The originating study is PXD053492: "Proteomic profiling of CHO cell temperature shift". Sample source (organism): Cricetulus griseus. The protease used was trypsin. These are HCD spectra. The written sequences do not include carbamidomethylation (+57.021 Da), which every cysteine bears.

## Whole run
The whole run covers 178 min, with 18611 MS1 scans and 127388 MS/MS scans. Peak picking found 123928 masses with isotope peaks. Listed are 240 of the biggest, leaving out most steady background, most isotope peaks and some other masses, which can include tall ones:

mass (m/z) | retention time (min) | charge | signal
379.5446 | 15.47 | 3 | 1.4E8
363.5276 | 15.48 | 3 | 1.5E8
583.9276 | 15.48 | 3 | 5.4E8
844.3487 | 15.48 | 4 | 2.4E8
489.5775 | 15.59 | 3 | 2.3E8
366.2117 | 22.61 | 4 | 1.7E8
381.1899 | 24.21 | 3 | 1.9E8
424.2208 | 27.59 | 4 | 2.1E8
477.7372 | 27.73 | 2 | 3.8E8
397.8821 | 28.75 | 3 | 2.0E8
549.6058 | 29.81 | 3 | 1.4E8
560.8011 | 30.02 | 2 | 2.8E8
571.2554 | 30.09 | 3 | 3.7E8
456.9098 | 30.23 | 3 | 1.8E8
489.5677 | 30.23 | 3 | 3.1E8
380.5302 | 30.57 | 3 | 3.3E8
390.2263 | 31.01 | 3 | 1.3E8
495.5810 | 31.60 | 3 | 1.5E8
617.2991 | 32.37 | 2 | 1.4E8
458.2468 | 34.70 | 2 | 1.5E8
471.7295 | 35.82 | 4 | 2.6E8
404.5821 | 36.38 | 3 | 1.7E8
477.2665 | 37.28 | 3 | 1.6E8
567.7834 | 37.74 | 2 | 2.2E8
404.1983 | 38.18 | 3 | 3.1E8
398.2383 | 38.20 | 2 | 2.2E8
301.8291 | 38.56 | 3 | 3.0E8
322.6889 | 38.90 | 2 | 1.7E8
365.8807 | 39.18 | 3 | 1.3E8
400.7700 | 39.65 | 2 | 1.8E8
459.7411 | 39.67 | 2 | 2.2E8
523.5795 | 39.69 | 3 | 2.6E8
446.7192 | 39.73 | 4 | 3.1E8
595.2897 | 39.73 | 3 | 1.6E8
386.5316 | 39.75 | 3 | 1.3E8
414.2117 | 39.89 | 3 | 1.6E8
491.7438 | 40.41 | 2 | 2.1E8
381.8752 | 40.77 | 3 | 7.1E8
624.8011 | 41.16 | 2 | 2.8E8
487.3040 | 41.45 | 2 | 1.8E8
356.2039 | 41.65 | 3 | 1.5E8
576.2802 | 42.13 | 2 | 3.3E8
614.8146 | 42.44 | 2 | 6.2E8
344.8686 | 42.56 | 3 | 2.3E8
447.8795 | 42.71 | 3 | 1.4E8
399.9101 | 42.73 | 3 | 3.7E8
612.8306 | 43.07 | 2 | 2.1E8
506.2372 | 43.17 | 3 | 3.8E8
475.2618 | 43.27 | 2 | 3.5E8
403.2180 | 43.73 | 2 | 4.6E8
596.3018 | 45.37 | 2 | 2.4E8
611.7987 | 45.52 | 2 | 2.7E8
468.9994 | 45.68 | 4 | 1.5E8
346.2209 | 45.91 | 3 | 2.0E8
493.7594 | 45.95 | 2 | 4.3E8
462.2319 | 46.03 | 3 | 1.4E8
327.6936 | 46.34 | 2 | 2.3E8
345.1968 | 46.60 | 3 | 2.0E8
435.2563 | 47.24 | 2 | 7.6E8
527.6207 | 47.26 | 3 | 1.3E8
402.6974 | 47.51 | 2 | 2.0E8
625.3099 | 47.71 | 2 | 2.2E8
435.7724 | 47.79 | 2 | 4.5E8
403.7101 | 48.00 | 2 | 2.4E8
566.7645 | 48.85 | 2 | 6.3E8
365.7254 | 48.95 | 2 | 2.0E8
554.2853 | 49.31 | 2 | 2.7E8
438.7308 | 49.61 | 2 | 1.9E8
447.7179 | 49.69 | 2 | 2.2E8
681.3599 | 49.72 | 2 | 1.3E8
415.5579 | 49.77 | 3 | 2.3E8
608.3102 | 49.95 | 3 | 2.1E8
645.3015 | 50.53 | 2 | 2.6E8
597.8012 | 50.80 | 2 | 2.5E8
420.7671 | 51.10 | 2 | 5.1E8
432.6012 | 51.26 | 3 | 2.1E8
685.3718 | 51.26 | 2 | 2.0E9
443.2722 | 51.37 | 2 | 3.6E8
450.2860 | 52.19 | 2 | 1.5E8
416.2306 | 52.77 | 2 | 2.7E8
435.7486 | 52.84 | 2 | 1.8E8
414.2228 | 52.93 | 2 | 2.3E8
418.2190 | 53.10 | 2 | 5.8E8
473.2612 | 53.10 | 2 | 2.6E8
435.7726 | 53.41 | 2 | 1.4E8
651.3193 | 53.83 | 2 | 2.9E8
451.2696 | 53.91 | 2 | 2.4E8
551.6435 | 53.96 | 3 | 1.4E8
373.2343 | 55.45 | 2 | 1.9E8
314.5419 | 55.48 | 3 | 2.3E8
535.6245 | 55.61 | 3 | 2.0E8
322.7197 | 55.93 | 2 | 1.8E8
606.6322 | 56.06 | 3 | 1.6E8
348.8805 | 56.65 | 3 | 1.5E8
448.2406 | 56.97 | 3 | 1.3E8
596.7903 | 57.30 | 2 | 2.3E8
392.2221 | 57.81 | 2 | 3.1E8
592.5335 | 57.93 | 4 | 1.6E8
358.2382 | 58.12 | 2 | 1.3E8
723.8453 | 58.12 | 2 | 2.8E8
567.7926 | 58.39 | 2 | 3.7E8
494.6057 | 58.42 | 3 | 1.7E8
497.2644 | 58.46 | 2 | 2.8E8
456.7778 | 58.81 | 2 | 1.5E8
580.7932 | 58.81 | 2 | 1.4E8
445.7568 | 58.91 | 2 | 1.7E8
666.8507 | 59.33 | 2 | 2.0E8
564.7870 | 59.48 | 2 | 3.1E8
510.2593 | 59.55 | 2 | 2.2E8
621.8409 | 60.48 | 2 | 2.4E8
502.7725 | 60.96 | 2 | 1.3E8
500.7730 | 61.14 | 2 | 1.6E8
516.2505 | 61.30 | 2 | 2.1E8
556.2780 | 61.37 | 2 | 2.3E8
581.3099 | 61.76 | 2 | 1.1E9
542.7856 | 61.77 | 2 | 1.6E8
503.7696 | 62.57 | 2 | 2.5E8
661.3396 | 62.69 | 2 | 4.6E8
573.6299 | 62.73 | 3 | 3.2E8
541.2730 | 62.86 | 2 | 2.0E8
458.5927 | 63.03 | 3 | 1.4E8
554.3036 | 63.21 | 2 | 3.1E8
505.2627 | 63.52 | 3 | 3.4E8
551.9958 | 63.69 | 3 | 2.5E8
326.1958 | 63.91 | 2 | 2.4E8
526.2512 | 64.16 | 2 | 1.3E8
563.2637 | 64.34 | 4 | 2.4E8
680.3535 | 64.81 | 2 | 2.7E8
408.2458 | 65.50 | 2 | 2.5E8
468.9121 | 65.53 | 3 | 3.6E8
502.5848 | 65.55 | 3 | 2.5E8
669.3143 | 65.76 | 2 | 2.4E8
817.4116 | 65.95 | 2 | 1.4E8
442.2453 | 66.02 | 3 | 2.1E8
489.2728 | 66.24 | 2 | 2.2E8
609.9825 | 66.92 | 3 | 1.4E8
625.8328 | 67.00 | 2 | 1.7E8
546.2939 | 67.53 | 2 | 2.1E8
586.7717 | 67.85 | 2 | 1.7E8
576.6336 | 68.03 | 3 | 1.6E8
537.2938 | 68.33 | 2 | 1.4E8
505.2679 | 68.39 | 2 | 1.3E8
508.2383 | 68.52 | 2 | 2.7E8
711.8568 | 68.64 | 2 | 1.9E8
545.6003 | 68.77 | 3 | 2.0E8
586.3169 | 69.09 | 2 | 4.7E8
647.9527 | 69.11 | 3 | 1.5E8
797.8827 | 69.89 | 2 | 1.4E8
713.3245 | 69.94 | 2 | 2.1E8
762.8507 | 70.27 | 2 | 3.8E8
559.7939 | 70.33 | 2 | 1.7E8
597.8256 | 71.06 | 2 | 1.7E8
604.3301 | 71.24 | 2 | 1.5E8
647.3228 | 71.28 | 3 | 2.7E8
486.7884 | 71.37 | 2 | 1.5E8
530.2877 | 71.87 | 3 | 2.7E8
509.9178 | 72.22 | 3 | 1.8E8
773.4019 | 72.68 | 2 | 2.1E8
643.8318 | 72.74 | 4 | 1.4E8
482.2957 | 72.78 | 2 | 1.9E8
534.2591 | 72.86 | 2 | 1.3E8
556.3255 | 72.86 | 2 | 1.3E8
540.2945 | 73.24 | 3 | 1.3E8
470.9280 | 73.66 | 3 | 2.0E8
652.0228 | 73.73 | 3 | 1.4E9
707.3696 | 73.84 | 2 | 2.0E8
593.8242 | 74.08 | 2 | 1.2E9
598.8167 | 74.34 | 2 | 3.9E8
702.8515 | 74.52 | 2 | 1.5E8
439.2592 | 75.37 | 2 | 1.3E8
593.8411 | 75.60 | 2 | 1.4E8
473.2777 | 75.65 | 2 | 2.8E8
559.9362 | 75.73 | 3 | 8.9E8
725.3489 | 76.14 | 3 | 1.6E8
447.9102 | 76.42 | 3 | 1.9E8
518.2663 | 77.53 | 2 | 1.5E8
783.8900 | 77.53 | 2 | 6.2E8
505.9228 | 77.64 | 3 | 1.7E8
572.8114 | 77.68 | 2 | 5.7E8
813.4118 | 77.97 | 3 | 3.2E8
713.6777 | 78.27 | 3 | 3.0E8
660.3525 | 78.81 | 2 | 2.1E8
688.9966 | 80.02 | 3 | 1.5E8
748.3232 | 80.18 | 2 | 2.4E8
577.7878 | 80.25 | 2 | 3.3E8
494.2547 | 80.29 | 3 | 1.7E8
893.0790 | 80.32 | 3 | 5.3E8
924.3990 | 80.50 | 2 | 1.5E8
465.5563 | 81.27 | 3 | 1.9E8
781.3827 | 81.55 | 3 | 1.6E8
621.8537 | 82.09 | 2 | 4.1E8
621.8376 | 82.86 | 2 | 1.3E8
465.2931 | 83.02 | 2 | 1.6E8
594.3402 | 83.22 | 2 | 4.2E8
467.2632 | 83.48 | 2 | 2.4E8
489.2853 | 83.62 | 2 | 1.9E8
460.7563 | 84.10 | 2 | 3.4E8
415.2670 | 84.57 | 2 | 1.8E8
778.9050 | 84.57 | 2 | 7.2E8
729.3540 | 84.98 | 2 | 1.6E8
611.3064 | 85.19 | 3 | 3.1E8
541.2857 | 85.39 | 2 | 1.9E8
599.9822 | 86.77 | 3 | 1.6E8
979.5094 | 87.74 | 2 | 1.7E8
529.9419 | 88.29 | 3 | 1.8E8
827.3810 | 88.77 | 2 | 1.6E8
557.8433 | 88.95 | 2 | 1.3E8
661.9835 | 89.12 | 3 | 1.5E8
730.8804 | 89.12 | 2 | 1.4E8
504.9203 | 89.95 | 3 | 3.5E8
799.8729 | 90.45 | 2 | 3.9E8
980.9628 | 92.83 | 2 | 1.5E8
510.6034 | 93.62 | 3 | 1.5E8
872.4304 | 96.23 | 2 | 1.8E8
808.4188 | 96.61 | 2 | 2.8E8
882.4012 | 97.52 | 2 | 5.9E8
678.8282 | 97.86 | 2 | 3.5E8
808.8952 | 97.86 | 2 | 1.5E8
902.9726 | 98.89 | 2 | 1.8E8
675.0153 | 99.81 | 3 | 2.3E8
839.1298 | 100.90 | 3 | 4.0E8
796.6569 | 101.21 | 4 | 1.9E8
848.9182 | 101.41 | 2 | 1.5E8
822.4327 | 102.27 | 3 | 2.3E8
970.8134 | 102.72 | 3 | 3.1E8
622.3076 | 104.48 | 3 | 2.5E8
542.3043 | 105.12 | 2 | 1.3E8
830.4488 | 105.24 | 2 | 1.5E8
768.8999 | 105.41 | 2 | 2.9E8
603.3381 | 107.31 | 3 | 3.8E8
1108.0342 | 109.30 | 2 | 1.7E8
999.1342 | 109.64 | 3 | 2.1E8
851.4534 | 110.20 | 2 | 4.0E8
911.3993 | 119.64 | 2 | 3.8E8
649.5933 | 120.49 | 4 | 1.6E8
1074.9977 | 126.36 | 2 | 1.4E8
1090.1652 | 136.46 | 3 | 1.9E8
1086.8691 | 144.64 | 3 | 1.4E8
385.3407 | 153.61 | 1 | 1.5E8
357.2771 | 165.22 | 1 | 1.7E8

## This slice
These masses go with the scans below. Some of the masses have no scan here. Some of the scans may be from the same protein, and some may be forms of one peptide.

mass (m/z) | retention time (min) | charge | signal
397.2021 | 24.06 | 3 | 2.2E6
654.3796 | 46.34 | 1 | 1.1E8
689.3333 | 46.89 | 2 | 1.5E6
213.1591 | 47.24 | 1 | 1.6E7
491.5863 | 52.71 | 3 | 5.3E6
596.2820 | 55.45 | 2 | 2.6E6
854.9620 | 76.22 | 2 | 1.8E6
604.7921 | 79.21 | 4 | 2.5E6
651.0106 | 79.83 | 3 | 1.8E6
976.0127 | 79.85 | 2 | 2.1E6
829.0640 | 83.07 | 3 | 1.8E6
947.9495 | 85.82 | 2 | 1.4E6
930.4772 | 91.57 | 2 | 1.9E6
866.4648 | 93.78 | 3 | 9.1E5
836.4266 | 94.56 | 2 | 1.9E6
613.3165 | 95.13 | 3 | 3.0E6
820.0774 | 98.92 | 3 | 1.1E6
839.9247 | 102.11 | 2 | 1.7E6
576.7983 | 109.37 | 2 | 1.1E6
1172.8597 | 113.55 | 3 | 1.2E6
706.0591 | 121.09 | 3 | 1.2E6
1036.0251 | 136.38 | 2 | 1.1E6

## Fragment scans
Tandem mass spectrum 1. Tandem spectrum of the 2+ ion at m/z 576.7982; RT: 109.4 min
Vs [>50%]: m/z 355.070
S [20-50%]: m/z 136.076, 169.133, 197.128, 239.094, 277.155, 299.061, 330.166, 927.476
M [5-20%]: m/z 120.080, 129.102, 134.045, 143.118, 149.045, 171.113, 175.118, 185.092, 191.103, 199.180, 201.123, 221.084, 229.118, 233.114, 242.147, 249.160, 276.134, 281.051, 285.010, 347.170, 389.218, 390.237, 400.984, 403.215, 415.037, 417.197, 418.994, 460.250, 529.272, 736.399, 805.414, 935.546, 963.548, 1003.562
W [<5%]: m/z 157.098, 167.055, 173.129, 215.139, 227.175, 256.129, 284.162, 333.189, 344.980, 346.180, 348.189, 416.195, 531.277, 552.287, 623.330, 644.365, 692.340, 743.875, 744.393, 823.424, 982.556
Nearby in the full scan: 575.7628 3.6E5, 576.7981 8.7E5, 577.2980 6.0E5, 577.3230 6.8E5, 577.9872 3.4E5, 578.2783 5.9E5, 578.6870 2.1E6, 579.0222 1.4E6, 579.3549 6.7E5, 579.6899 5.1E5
Leading candidate: LYIFQASPVD
Assignment confidence: very strong, 99%
Also possible: nothing close
From: Basement membrane-specific heparan sulfate proteoglycan core protein (Hspg2, A0A8C2N3A8)
Peak annotations: 134.045 y1 | 233.114 y2 | 330.166 y3 | 417.197 y4 | 277.155 b2 | 390.237 b3 | 736.399 b6 | 823.424 b7 | 805.414 b7-H2O | 249.160 a2 | 256.129 int(ASP) | 284.162 int(SPV) | 347.170 int(FQA) | 389.218 int(IFQ) | 120.080 immonium F | 136.076 immonium Y

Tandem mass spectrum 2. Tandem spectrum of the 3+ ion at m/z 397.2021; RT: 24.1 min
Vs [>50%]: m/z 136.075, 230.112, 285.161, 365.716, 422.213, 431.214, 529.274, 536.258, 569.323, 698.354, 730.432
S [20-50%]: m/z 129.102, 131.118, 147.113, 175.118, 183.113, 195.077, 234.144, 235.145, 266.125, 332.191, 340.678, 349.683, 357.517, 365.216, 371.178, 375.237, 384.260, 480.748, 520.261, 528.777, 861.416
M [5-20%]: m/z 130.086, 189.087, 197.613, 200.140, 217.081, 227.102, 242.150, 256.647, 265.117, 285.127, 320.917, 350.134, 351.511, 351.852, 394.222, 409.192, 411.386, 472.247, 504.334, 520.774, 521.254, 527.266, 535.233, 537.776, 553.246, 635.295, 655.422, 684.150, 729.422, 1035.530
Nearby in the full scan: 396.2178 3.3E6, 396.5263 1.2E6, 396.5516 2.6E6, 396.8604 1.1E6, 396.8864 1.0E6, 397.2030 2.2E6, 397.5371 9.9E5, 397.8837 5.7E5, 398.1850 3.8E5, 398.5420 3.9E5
Leading candidate: TQVYEGHTVR
Assignment confidence: very strong, 99%
Also possible: nothing close
From: Basement membrane-specific heparan sulfate proteoglycan core protein (Hspg2, A0A8C2N3A8)
Peak annotations: 175.118 y1 | 375.237 y3 | 256.647 y4^2 | 569.323 y5 | 285.161 y5^2 | 698.354 y6 | 349.683 y6^2 | 861.416 y7 | 431.214 y7^2 | 480.748 y8^2 | 230.112 b2 | 340.678 y6-H2O^2 | 422.213 y7-H2O^2 | 536.258 y9-NH3^2 | 350.134 int(YEG) | 136.075 immonium Y

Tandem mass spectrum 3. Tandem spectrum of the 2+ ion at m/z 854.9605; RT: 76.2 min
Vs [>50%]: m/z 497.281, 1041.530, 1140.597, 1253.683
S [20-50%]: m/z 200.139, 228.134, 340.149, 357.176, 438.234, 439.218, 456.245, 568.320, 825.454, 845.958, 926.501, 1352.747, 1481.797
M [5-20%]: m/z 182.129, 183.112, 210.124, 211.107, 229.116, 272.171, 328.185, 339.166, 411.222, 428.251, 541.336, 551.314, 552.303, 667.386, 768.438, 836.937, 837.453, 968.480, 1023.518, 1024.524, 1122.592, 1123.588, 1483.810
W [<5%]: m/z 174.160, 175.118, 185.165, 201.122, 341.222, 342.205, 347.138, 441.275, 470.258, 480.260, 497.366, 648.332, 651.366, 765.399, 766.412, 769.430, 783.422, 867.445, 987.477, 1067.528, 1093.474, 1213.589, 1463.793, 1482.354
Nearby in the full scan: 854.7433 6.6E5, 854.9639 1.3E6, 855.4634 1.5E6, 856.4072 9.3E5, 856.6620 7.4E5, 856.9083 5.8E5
Leading candidate: QVEVIVDTGTVAPGAPR
Assignment confidence: very strong, 99%
Also possible: nothing close
From: Basement membrane-specific heparan sulfate proteoglycan core protein (Hspg2, A0A8C2N3A8)
Peak annotations: 175.118 y1 | 272.171 y2 | 497.281 y5 | 568.320 y6 | 667.386 y7 | 768.438 y8 | 825.454 y9 | 926.501 y10 | 1041.530 y11 | 1140.597 y12 | 1253.683 y13 | 1352.747 y14 | 1481.797 y15 | 228.134 b2 | 357.176 b3 | 456.245 b4 | 783.422 b7 | 480.260 y5-NH3 | 1023.518 y11-H2O | 1122.592 y12-H2O | 1463.793 y15-H2O | 210.124 b2-H2O | 211.107 b2-NH3 | 339.166 b3-H2O | 340.149 b3-NH3 | 438.234 b4-H2O | 439.218 b4-NH3 | 551.314 b5-H2O | 552.303 b5-NH3 | 651.366 b6-NH3 | 867.445 b8-NH3 | 1024.524 b10-H2O | 1123.588 b11-H2O | 200.139 a2 | 428.251 a4 | 845.958 p-H2O^2 | 183.112 int(TV-H2O) | 201.122 int(TV) | 229.116 int(VE) | 328.185 int(VEV)

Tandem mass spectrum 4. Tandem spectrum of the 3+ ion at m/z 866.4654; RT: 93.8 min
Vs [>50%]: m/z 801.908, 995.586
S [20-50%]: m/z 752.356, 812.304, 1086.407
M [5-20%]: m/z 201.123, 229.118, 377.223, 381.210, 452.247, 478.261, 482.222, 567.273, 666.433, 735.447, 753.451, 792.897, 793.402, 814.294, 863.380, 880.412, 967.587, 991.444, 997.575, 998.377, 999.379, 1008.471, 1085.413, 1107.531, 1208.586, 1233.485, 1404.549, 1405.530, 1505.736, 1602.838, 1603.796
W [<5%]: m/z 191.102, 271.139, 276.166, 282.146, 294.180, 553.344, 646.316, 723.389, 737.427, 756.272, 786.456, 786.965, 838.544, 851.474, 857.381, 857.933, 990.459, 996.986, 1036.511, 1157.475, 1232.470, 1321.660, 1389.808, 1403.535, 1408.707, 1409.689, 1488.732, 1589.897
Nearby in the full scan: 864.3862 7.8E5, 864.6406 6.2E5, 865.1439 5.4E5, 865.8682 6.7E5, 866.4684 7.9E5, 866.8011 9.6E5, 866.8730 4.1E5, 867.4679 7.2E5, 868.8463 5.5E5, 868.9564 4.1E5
Leading candidate: LRSPVISIEPPSLTVQQGQDASFK
Assignment confidence: very strong, 99%
Also possible: nothing close
From: Basement membrane-specific heparan sulfate proteoglycan core protein (Hspg2, A0A8C2N3A8)
Peak annotations: 294.180 y2 | 381.210 y3 | 452.247 y4 | 567.273 y5 | 752.356 y7 | 880.412 y8 | 1008.471 y9 | 1107.531 y10 | 1208.586 y11 | 1321.660 y12 | 1408.707 y13 | 1505.736 y14 | 1602.838 y15 | 801.908 y15^2 | 553.344 b5 | 666.433 b6 | 753.451 b7 | 995.586 b9 | 1389.808 b13 | 1589.897 b15 | 863.380 y8-NH3 | 990.459 y9-H2O | 991.444 y9-NH3 | 1488.732 y14-NH3 | 792.897 y15-H2O^2 | 793.402 y15-NH3^2 | 857.933 y16-NH3^2 | 735.447 b7-H2O | 737.427 b14-NH3^2 | 786.456 b15-H2O^2 | 786.965 b15-NH3^2 | 967.587 a9 | 201.123 int(IS) | 282.146 int(PPS)

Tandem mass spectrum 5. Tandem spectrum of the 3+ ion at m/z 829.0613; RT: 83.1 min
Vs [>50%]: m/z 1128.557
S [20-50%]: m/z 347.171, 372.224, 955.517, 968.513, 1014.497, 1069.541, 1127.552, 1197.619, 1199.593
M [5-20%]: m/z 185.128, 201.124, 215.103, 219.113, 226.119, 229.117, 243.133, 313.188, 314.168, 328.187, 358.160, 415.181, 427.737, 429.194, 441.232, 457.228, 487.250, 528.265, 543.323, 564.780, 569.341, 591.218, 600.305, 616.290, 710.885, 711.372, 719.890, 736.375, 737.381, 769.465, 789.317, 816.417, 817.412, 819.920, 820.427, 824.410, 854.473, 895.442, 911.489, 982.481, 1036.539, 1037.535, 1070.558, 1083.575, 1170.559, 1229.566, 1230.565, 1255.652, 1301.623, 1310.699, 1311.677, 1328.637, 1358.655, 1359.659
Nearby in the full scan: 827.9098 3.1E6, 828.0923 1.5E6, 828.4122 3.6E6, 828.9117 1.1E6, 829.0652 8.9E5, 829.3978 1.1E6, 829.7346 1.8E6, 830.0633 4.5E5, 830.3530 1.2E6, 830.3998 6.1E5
Leading candidate: CSATGNPTPTLEWTGGPSGQLPQK with an M+1 precursor
Assignment confidence: strong, 90%
Also possible: nothing close
From: Basement membrane-specific heparan sulfate proteoglycan core protein (Hspg2, A0A8C2N3A8)
Peak annotations: 372.224 y3 | 854.473 y8 | 427.737 y8^2 | 911.489 y9 | 968.513 y10 | 1255.652 y12 | 591.218 b6 | 789.317 b8 | 1229.566 b12 | 1230.565 b12 M+1

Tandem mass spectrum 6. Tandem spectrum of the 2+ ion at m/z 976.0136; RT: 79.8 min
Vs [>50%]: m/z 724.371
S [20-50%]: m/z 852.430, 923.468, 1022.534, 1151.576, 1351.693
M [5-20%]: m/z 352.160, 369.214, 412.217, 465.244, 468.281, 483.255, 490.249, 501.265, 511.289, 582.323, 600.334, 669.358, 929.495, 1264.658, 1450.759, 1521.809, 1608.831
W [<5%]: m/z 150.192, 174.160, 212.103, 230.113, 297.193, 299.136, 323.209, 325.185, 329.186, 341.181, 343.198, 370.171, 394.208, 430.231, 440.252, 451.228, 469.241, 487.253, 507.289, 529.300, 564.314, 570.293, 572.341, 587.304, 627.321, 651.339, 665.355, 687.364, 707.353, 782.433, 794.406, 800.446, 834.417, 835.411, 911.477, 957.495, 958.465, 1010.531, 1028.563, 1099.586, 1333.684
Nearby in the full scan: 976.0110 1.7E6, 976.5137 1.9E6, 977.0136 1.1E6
Leading candidate: AASISAVSLEVAQPGPSGGPR
Assignment confidence: very strong, 99%
Also possible: nothing close
From: Basement membrane-specific heparan sulfate proteoglycan core protein (Hspg2, A0A8C2N3A8)
Peak annotations: 570.293 y6 | 627.321 y7 | 724.371 y8 | 852.430 y9 | 923.468 y10 | 1022.534 y11 | 1151.576 y12 | 1264.658 y13 | 1351.693 y14 | 1450.759 y15 | 1521.809 y16 | 1608.831 y17 | 230.113 b3 | 343.198 b4 | 430.231 b5 | 501.265 b6 | 600.334 b7 | 687.364 b8 | 800.446 b9 | 929.495 b10 | 1028.563 b11 | 1099.586 b12 | 834.417 y9-H2O | 835.411 y9-NH3 | 1333.684 y14-H2O | 212.103 b3-H2O | 325.185 b4-H2O | 412.217 b5-H2O | 483.255 b6-H2O | 582.323 b7-H2O | 669.358 b8-H2O | 782.433 b9-H2O | 911.477 b10-H2O | 572.341 a7 | 299.136 int(GPSG)

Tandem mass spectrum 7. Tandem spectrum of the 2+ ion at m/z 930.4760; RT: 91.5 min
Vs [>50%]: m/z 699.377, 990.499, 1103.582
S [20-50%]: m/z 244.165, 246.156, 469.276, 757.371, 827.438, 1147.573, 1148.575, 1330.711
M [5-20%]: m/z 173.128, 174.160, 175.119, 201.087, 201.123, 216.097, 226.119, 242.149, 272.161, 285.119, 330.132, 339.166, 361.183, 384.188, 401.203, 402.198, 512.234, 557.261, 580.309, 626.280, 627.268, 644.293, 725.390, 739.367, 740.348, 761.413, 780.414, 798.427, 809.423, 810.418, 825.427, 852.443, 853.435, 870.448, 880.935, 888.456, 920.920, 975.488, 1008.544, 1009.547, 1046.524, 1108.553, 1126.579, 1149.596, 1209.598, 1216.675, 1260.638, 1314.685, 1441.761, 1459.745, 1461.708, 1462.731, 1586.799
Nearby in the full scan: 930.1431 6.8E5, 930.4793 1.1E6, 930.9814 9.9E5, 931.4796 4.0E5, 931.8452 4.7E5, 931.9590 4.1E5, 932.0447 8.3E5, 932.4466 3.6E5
Leading candidate: SLAEENLLYQPQLDAR
Assignment confidence: very strong, 99%
Also possible: nothing close
From: Vacuolar protein sorting 37B (Vps37b, A0A8C2LRA7)
Peak annotations: 175.119 y1 | 246.156 y2 | 361.183 y3 | 699.377 y6 | 827.438 y7 | 990.499 y8 | 1103.582 y9 | 1216.675 y10 | 1330.711 y11 | 1459.745 y12 | 201.123 b2 | 272.161 b3 | 401.203 b4 | 644.293 b6 | 757.371 b7 | 870.448 b8 | 809.423 y7-H2O | 810.418 y7-NH3 | 512.234 b5-H2O | 626.280 b6-H2O | 627.268 b6-NH3 | 739.367 b7-H2O | 740.348 b7-NH3 | 852.443 b8-H2O | 853.435 b8-NH3 | 173.128 a2 | 244.165 a3 | 201.087 int(AE) | 226.119 int(QP) | 242.149 int(QL) | 330.132 int(AEE)

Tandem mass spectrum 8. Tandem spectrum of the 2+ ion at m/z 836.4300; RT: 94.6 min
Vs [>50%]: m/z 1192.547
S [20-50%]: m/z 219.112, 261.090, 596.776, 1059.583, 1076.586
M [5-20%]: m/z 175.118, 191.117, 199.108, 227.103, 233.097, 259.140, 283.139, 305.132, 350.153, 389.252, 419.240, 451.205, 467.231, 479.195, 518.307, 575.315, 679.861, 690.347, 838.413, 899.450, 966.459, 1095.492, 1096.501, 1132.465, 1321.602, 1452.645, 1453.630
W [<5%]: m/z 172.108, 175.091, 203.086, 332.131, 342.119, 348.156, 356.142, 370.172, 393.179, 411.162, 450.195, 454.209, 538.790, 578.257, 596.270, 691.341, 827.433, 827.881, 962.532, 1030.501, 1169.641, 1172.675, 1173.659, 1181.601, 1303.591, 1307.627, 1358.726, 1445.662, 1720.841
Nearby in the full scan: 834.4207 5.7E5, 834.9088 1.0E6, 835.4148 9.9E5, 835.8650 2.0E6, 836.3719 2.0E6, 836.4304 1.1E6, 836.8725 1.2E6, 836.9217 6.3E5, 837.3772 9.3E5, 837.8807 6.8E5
Leading candidate: EPSPGQPSNFIVPFR
Assignment confidence: strong, 90%
Also possible: nothing close
From: Basement membrane-specific heparan sulfate proteoglycan core protein (Hspg2, A0A8C2N3A8)
Peak annotations: 175.118 y1 | 419.240 y3 | 518.307 y4 | 1076.586 y9 | 538.790 y9^2 | 1358.726 y12 | 679.861 y12^2 | 227.103 b2 | 596.270 b6 | 393.179 b4-H2O | 450.195 b5-H2O | 578.257 b6-H2O | 199.108 a2 | 827.433 p-H2O^2 | 283.139 int(PGQ) | 370.172 int(SPGQ)
Apparently also in the isolation window: FAMEPEEFDADTLR, 2+, precursor 835.87. Ions: 219.112 b2 | 350.153 b3 | 389.252 y3 | 479.195 b4 | 575.315 y5 | 1095.492 y9 | 1192.547 y10

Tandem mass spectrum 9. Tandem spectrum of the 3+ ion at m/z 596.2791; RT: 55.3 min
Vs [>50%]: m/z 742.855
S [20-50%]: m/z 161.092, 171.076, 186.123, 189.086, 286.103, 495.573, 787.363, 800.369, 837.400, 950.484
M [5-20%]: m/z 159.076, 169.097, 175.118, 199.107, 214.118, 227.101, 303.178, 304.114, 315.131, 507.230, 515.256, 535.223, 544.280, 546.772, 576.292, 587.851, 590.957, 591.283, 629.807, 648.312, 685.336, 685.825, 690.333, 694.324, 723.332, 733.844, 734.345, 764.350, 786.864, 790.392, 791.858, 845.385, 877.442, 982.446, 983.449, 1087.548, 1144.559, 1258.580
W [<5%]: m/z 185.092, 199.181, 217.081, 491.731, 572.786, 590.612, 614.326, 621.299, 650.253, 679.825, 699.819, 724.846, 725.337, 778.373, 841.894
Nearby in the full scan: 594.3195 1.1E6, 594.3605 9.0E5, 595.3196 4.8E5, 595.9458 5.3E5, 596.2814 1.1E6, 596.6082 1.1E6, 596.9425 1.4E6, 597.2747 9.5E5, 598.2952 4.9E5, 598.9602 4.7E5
Leading candidate: NVGASVEFHCAVPNER with an M+1 precursor
Assignment confidence: strong, 85%
Also possible: nothing close
From: Basement membrane-specific heparan sulfate proteoglycan core protein (Hspg2, A0A8C2N3A8)
Peak annotations: 175.118 y1 | 515.256 y4 | 614.326 y5 | 845.385 y7 | 982.446 y8 | 491.731 y8^2 | 786.864 y14^2 | 214.118 b2 | 787.363 b8-NH3 | 186.123 a2 | 983.449 y8 M+1

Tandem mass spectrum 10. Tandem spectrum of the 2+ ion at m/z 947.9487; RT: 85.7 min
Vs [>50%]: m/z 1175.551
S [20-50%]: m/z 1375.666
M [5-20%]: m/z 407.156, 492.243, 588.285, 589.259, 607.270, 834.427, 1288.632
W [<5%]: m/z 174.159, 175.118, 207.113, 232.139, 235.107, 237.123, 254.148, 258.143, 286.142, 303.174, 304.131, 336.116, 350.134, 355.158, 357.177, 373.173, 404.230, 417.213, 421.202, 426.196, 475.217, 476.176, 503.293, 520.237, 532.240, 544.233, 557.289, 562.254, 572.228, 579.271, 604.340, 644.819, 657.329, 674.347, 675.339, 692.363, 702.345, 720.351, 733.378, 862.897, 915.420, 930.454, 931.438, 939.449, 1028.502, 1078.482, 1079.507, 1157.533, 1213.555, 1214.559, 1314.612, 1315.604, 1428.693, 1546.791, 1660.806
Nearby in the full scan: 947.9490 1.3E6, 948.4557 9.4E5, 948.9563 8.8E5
Leading candidate: AYDGLSLPEDTETVTAGR
Assignment confidence: very strong, 99%
Also possible: nothing close
From: Basement membrane-specific heparan sulfate proteoglycan core protein (Hspg2, A0A8C2N3A8)
Peak annotations: 175.118 y1 | 232.139 y2 | 303.174 y3 | 503.293 y5 | 604.340 y6 | 733.378 y7 | 834.427 y8 | 1078.482 y10 | 1175.551 y11 | 588.285 y11^2 | 1288.632 y12 | 644.819 y12^2 | 1375.666 y13 | 1660.806 y16 | 235.107 b2 | 350.134 b3 | 407.156 b4 | 520.237 b5 | 607.270 b6 | 720.351 b7 | 931.438 y9-H2O | 1157.533 y11-H2O | 579.271 y11-H2O^2 | 589.259 b6-H2O | 702.345 b7-H2O | 207.113 a2 | 492.243 a5 | 692.363 a7 | 939.449 p-NH3^2 | 258.143 int(GLS) | 336.116 int(YDG) | 373.173 int(DGLS)

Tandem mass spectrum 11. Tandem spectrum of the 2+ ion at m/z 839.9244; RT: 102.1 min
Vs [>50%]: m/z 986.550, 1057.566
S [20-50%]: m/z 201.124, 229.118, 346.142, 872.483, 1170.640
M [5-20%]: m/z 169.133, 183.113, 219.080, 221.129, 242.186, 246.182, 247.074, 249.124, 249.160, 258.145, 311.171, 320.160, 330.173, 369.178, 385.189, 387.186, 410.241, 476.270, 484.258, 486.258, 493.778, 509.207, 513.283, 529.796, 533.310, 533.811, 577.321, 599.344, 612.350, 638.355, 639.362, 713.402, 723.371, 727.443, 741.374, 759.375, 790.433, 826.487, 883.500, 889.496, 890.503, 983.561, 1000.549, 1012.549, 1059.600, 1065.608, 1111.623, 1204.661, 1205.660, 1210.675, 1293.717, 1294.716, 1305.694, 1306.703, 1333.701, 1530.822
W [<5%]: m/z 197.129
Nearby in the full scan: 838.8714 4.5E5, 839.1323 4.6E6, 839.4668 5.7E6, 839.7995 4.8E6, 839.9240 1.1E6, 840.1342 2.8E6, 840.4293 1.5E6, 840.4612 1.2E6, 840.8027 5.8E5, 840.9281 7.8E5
Leading candidate: DMVYIGGAPDVATLTR
Assignment confidence: strong, 90%
Also possible: nothing close
From: Basement membrane-specific heparan sulfate proteoglycan core protein (Hspg2, A0A8C2N3A8)
Peak annotations: 872.483 y8 | 1000.549 y10 | 1057.566 y11 | 1170.640 y12 | 1333.701 y13 | 247.074 b2 | 346.142 b3 | 509.207 b4 | 577.321 y12-NH3^2 | 219.080 a2
Apparently also in the isolation window: VETGVLKPGMVVTFAPVNVTTEVK, 3+, precursor 839.13. Ions: 229.118 b2 | 246.182 y2 | 387.186 b4 | 476.270 y4 | 486.258 b5 | 599.344 b6 | 790.433 y7 | 889.496 y8 | 986.550 y9 | 1012.549 b10 | 1111.623 b11 | 1204.661 y11

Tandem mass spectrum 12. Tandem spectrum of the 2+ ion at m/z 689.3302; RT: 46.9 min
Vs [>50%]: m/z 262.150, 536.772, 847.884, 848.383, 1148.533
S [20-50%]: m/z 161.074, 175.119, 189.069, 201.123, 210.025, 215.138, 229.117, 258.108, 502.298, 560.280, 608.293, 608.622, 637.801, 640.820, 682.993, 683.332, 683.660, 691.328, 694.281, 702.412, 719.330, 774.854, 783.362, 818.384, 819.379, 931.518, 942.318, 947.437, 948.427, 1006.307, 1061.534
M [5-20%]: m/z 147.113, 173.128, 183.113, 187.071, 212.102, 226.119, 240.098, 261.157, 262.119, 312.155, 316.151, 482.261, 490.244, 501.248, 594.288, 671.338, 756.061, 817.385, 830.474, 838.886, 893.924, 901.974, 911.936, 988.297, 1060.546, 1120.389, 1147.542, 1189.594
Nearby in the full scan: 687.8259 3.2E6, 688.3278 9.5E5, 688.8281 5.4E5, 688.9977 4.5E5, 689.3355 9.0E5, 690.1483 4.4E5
Leading candidate: GMEETQTVQLNK
Assignment confidence: strong, 90%
Also possible: nothing close
From: Vacuolar protein sorting 37B (Vps37b, A0A8C2LRA7)
Peak annotations: 147.113 y1 | 261.157 y2 | 502.298 y4 | 702.412 y6 | 830.474 y7 | 931.518 y8 | 1060.546 y9 | 1189.594 y10 | 189.069 b2 | 161.074 a2

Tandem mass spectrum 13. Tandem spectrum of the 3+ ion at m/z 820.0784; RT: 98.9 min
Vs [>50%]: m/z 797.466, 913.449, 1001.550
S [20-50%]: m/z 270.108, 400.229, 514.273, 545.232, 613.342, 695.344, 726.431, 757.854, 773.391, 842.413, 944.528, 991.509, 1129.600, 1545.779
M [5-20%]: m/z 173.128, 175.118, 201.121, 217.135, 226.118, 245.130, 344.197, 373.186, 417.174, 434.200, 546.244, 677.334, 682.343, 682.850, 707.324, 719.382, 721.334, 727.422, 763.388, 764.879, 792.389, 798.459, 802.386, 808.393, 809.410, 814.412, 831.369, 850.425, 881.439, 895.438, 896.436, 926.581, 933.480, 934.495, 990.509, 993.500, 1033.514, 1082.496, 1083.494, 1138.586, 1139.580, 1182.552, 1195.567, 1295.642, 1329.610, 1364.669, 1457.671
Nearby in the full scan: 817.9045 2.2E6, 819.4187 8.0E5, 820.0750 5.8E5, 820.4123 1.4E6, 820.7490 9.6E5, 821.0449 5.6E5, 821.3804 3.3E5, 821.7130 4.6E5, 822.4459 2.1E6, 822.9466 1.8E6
Leading candidate: HQISTQFAPGDFQGFALVNPQR
Assignment confidence: very strong, 99%
Also possible: nothing close
From: Basement membrane-specific heparan sulfate proteoglycan core protein (Hspg2, A0A8C2N3A8)
Peak annotations: 175.118 y1 | 400.229 y3 | 514.273 y4 | 613.342 y5 | 726.431 y6 | 797.466 y7 | 944.528 y8 | 1001.550 y9 | 1129.600 y10 | 1545.779 y14 | 773.391 y14^2 | 695.344 b6 | 842.413 b7 | 913.449 b8 | 1182.552 b11 | 1329.610 b12 | 1457.671 b13 | 757.854 b14^2 | 764.879 y14-NH3^2 | 677.334 b6-H2O | 895.438 b8-H2O | 814.412 p-NH3^3 | 173.128 int(IS-CO) | 201.121 int(IS) | 226.118 int(PQ) | 270.108 int(PGD) | 373.186 int(FAPG) | 417.174 int(PGDF) | 545.232 int(PGDFQ)

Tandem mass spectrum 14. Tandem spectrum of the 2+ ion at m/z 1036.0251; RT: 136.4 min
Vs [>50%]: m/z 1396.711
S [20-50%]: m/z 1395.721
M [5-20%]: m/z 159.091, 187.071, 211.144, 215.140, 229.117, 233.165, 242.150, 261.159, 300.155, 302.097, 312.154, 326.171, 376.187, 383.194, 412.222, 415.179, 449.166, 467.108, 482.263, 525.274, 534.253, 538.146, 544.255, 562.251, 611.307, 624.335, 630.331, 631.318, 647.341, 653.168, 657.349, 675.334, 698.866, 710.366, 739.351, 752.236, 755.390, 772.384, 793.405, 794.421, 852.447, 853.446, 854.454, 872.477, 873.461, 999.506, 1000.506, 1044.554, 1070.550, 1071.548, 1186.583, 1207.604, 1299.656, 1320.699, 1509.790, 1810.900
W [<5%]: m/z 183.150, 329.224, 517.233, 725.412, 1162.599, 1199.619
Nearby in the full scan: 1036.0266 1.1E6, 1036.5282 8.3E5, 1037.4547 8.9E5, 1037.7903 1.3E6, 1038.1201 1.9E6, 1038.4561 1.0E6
Leading candidate: FLDGELPLDAFIDVYQSK with an M+1 precursor
Assignment confidence: very strong, 99%
Also possible: nothing close
From: Vacuolar protein sorting 37B (Vps37b, A0A8C2LRA7)
Peak annotations: 525.274 y4 | 624.335 y5 | 739.351 y6 | 852.447 y7 | 999.506 y8 | 1070.550 y9 | 1395.721 y12 | 261.159 b2 | 376.187 b3 | 562.251 b5 | 675.334 b6 | 772.384 b7 | 1000.506 b9 | 1071.548 b10 | 233.165 a2 | 534.253 a5 | 647.341 a6 | 300.155 int(GEL) | 302.097 int(DGE) | 326.171 int(PLD) | 415.179 int(LDGE) | 853.446 y7 M+1 | 854.454 y7 M+2

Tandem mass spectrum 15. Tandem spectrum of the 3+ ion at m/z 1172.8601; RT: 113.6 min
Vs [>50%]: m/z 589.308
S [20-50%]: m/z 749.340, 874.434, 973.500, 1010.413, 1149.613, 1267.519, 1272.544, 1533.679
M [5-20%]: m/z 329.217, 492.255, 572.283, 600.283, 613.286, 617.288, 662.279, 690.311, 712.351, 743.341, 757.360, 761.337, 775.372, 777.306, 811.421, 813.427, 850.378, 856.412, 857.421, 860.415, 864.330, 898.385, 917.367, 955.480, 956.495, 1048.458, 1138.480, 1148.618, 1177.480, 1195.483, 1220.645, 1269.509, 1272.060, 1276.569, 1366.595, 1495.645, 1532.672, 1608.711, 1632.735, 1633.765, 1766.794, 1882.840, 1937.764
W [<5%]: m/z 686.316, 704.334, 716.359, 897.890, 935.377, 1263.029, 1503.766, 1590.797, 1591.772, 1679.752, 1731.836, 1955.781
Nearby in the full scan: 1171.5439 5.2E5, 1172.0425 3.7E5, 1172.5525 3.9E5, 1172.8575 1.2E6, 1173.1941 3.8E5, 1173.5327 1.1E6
Leading candidate: VSGISMDIAVPDYTGQDSALEVEQCTCPPGYR with an M+1 precursor
Assignment confidence: strong, 85%
Also possible: nothing close
From: Basement membrane-specific heparan sulfate proteoglycan core protein (Hspg2, A0A8C2N3A8)
Peak annotations: 492.255 y4 | 589.308 y5 | 749.340 y6 | 850.378 y7 | 1010.413 y8 | 1138.480 y9 | 1267.519 y10 | 1366.595 y11 | 1495.645 y12 | 1608.711 y13 | 1679.752 y14 | 1766.794 y15 | 1272.060 y22^2 | 690.311 b7 | 874.434 b9 | 973.500 b10 | 572.283 y5-NH3 | 1263.029 y22-H2O^2 | 856.412 b9-H2O | 955.480 b10-H2O | 662.279 int(PDYTGQ) | 857.421 b9-H2O M+1

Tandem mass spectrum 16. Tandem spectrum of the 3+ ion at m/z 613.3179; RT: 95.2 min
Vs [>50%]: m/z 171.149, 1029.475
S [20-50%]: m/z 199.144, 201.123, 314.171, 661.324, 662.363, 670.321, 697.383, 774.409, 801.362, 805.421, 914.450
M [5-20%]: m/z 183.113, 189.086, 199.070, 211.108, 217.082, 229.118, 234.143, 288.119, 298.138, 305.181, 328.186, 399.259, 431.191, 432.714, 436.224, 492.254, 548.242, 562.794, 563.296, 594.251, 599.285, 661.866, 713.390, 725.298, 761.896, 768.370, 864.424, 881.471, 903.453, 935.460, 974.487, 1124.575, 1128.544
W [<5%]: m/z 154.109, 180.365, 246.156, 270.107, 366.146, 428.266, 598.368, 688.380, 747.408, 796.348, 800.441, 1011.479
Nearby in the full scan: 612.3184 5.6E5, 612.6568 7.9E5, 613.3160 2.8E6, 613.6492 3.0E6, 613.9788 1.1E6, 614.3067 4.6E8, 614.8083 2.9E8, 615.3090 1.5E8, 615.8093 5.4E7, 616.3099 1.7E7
Leading candidate: EVSEAVVDKLESEYLK
Assignment confidence: strong, 90%
Also possible: nothing close
From: Basement membrane-specific heparan sulfate proteoglycan core protein (Hspg2, A0A8C2N3A8)
Peak annotations: 768.370 y6 | 881.471 y7 | 1124.575 y9 | 562.794 y9^2 | 661.866 y11^2 | 697.383 y12^2 | 761.896 y13^2 | 805.421 y14^2 | 229.118 b2 | 864.424 y7-NH3 | 432.714 y7-NH3^2 | 688.380 y12-H2O^2 | 211.108 b2-H2O | 298.138 b3-H2O | 201.123 a2 | 270.107 int(SEA-H2O) | 288.119 int(SEA) | 314.171 int(VVD) | 563.296 y9^2 M+1
Apparently also in the isolation window: RFDEILEASDGIM(ox)VAR, 3+, precursor 613.31. Ions: 246.156 y2 | 548.242 b4 | 662.363 y6 | 774.409 b6 | 903.453 b7 | 935.460 y9 | 974.487 b8

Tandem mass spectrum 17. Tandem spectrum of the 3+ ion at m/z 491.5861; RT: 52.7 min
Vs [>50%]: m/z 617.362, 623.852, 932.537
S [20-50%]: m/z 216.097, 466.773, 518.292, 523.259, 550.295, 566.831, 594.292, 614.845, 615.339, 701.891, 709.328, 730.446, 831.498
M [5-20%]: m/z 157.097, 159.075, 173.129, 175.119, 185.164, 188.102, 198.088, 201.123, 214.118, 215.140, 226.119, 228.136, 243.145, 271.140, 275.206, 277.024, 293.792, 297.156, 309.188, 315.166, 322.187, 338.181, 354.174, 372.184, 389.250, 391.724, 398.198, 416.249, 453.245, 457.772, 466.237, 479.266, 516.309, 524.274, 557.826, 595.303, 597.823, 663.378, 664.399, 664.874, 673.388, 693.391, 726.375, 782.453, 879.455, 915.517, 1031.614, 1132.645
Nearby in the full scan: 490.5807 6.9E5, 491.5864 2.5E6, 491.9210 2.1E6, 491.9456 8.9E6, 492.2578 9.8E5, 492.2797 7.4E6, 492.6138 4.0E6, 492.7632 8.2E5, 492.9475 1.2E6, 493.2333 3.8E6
Leading candidate: IAHVELTDAGQYR
Assignment confidence: very strong, 99%
Also possible: nothing close
From: Basement membrane-specific heparan sulfate proteoglycan core protein (Hspg2, A0A8C2N3A8)
Peak annotations: 175.119 y1 | 338.181 y2 | 466.237 y3 | 523.259 y4 | 594.292 y5 | 709.328 y6 | 322.187 b3 | 550.295 b5 | 663.378 b6 | 879.455 b8
Apparently also in the isolation window: AGVNTVTTLVENKK, 3+, precursor 491.95. Ions: 275.206 y2 | 389.250 y3 | 518.292 y4 | 617.362 y5 | 730.446 y6 | 932.537 y8 | 1132.645 y10

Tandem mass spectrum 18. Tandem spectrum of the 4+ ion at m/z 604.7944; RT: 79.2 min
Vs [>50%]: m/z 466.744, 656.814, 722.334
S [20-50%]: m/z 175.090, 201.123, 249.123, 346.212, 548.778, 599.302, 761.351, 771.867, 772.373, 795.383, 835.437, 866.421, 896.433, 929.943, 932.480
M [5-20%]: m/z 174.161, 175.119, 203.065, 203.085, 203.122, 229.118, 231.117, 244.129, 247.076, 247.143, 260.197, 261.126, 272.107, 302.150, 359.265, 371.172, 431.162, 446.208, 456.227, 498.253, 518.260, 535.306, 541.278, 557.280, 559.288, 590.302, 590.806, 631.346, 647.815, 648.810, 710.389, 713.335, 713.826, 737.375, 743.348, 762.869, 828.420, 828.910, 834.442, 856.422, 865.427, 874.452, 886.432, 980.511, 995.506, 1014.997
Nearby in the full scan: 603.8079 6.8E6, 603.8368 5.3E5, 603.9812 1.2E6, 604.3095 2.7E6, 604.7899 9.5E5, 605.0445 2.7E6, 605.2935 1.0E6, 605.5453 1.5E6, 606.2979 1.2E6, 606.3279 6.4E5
Leading candidate: MASVGLSDIVMDTTVTHTTSHGR
Assignment confidence: very strong, 99%
Also possible: nothing close
From: Basement membrane-specific heparan sulfate proteoglycan core protein (Hspg2, A0A8C2N3A8)
Peak annotations: 175.119 y1 | 456.227 y4 | 557.280 y5 | 795.383 y7 | 896.433 y8 | 995.506 y9 | 498.253 y9^2 | 548.778 y10^2 | 599.302 y11^2 | 656.814 y12^2 | 722.334 y13^2 | 771.867 y14^2 | 828.420 y15^2 | 203.085 b2 | 446.208 b5 | 559.288 b6 | 761.351 b8 | 590.302 y11-H2O^2 | 647.815 y12-H2O^2 | 713.335 y13-H2O^2 | 713.826 y13-NH3^2 | 762.869 y14-H2O^2 | 272.107 b3-H2O | 371.172 b4-H2O | 541.278 b6-H2O | 743.348 b8-H2O | 856.422 b9-H2O | 175.090 a2 | 201.123 int(LS) | 203.065 int(SD) | 203.122 int(VM-CO) | 229.118 int(DI) | 231.117 int(VM) | 244.129 int(SVG) | 247.076 int(MD) | 590.806 y11-H2O^2 M+1 | 772.373 y14^2 M+1

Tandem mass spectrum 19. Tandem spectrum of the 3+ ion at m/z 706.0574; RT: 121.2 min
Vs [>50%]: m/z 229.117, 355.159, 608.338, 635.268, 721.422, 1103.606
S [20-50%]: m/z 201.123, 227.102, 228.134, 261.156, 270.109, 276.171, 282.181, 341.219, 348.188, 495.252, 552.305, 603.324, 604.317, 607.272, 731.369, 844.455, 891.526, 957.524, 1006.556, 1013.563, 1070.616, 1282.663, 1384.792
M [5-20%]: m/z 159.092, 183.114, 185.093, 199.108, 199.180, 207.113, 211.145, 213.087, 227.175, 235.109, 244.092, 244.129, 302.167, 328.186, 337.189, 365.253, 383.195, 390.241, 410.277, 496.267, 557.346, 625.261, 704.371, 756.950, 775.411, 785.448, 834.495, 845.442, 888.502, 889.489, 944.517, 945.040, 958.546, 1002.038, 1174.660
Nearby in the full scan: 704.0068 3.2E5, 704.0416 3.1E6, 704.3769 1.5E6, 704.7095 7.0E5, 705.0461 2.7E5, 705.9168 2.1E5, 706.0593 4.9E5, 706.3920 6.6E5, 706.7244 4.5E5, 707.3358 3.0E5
Leading candidate: LDVEFKPLAPDGILLFSGGK
Assignment confidence: very strong, 99%
Also possible: nothing close
From: Basement membrane-specific heparan sulfate proteoglycan core protein (Hspg2, A0A8C2N3A8)
Peak annotations: 261.156 y3 | 348.188 y4 | 495.252 y5 | 608.338 y6 | 721.422 y7 | 834.495 y8 | 891.526 y9 | 1006.556 y10 | 1103.606 y11 | 552.305 y11^2 | 1174.660 y12 | 1384.792 y14 | 756.950 y15^2 | 944.517 y18^2 | 1002.038 y19^2 | 229.117 b2 | 328.186 b3 | 1013.563 b9 | 1282.663 b12 | 244.129 y3-NH3 | 604.317 b11-H2O^2 | 201.123 a2 | 185.093 int(PD-CO) | 199.180 int(IL-CO) | 207.113 int(FS-CO) | 211.145 int(PL) | 213.087 int(PD) | 227.175 int(IL) | 235.109 int(FS) | 270.109 int(PDG) | 276.171 int(FK) | 282.181 int(PLA) | 410.277 int(KPLA)

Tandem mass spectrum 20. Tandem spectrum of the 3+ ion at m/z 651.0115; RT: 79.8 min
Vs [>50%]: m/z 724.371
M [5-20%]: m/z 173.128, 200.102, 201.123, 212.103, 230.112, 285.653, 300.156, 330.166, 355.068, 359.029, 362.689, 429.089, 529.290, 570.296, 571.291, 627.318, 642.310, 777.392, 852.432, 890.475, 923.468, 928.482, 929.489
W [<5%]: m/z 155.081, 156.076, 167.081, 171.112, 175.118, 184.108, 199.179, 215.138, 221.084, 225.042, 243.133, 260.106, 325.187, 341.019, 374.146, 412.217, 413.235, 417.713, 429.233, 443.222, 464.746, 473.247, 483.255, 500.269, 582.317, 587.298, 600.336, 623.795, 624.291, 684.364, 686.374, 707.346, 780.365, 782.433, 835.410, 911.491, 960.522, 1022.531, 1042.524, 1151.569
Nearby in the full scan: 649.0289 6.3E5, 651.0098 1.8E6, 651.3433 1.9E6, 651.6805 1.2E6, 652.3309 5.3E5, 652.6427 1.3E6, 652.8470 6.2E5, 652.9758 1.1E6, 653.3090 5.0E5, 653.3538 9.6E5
The same neutral mass as scan 6, in a different charge state and at about the same time. Recurring here: scan 6's b10, y6, y7, y8, y9, y10, y11 and y12.
Leading candidate: AASISAVSLEVAQPGPSGGPR
Assignment confidence: very strong, 99%
Also possible: nothing close
From: Basement membrane-specific heparan sulfate proteoglycan core protein (Hspg2, A0A8C2N3A8)
Peak annotations: 175.118 y1 | 473.247 y5 | 570.296 y6 | 285.653 y6^2 | 627.318 y7 | 724.371 y8 | 362.689 y8^2 | 852.432 y9 | 923.468 y10 | 1022.531 y11 | 1151.569 y12 | 230.112 b3 | 600.336 b7 | 929.489 b10 | 707.346 y8-NH3 | 835.410 y9-NH3 | 417.713 y9-H2O^2 | 212.103 b3-H2O | 325.187 b4-H2O | 412.217 b5-H2O | 483.255 b6-H2O | 582.317 b7-H2O | 782.433 b9-H2O | 911.491 b10-H2O | 155.081 int(PG) | 171.112 int(AV) | 173.128 int(SI-CO) | 200.102 int(AQ) | 201.123 int(SI) | 215.138 int(LE-CO) | 243.133 int(LE) | 300.156 int(EVA) | 330.166 int(SLE) | 413.235 int(LEVA) | 429.233 int(VSLE)

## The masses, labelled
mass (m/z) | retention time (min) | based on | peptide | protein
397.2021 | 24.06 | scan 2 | TQVYEGHTVR | Hspg2
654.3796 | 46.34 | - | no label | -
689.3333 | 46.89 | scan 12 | GMEETQTVQLNK | Vps37b
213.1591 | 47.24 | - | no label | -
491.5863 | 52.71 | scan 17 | IAHVELTDAGQYR | Hspg2
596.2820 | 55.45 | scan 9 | NVGASVEFHCAVPNER with an M+1 precursor | Hspg2
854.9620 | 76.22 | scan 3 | QVEVIVDTGTVAPGAPR | Hspg2
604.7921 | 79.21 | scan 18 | MASVGLSDIVMDTTVTHTTSHGR | Hspg2
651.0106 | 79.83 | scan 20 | AASISAVSLEVAQPGPSGGPR | Hspg2
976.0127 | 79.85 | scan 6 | AASISAVSLEVAQPGPSGGPR | Hspg2
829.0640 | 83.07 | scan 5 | CSATGNPTPTLEWTGGPSGQLPQK with an M+1 precursor | Hspg2
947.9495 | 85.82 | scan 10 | AYDGLSLPEDTETVTAGR | Hspg2
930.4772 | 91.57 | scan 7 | SLAEENLLYQPQLDAR | Vps37b
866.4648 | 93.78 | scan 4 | LRSPVISIEPPSLTVQQGQDASFK | Hspg2
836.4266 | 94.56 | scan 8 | EPSPGQPSNFIVPFR | Hspg2
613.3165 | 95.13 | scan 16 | EVSEAVVDKLESEYLK | Hspg2
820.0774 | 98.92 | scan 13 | HQISTQFAPGDFQGFALVNPQR | Hspg2
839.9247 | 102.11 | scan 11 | DMVYIGGAPDVATLTR | Hspg2
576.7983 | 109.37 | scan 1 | LYIFQASPVD | Hspg2
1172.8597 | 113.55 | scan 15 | VSGISMDIAVPDYTGQDSALEVEQCTCPPGYR with an M+1 precursor | Hspg2
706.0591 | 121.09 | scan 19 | LDVEFKPLAPDGILLFSGGK | Hspg2
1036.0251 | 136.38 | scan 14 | FLDGELPLDAFIDVYQSK with an M+1 precursor | Vps37b

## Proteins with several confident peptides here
- Scans 1, 2, 3, 4, 5, 6, 8, 9, 10, 11, 13, 15, 16, 17, 18, 19 and 20: 16 peptides of Basement membrane-specific heparan sulfate proteoglycan core protein (Hspg2, A0A8C2N3A8). These scans cover residues 28-45, 110-125, 702-724, 1046-1060, 1102-1133, 1342-1363, 1503-1523, 1886-1909, 1964-1973, 2296-2305, 3018-3041, 3195-3211, 3410-3425, 3540-3552, 3951-3970 and 4327-4342 of its 4388 residues.
- Scans 7, 12 and 14: 3 peptides of Vacuolar protein sorting 37B (Vps37b, A0A8C2LRA7). These scans cover residues 34-45, 54-69 and 128-145 of its 285 residues.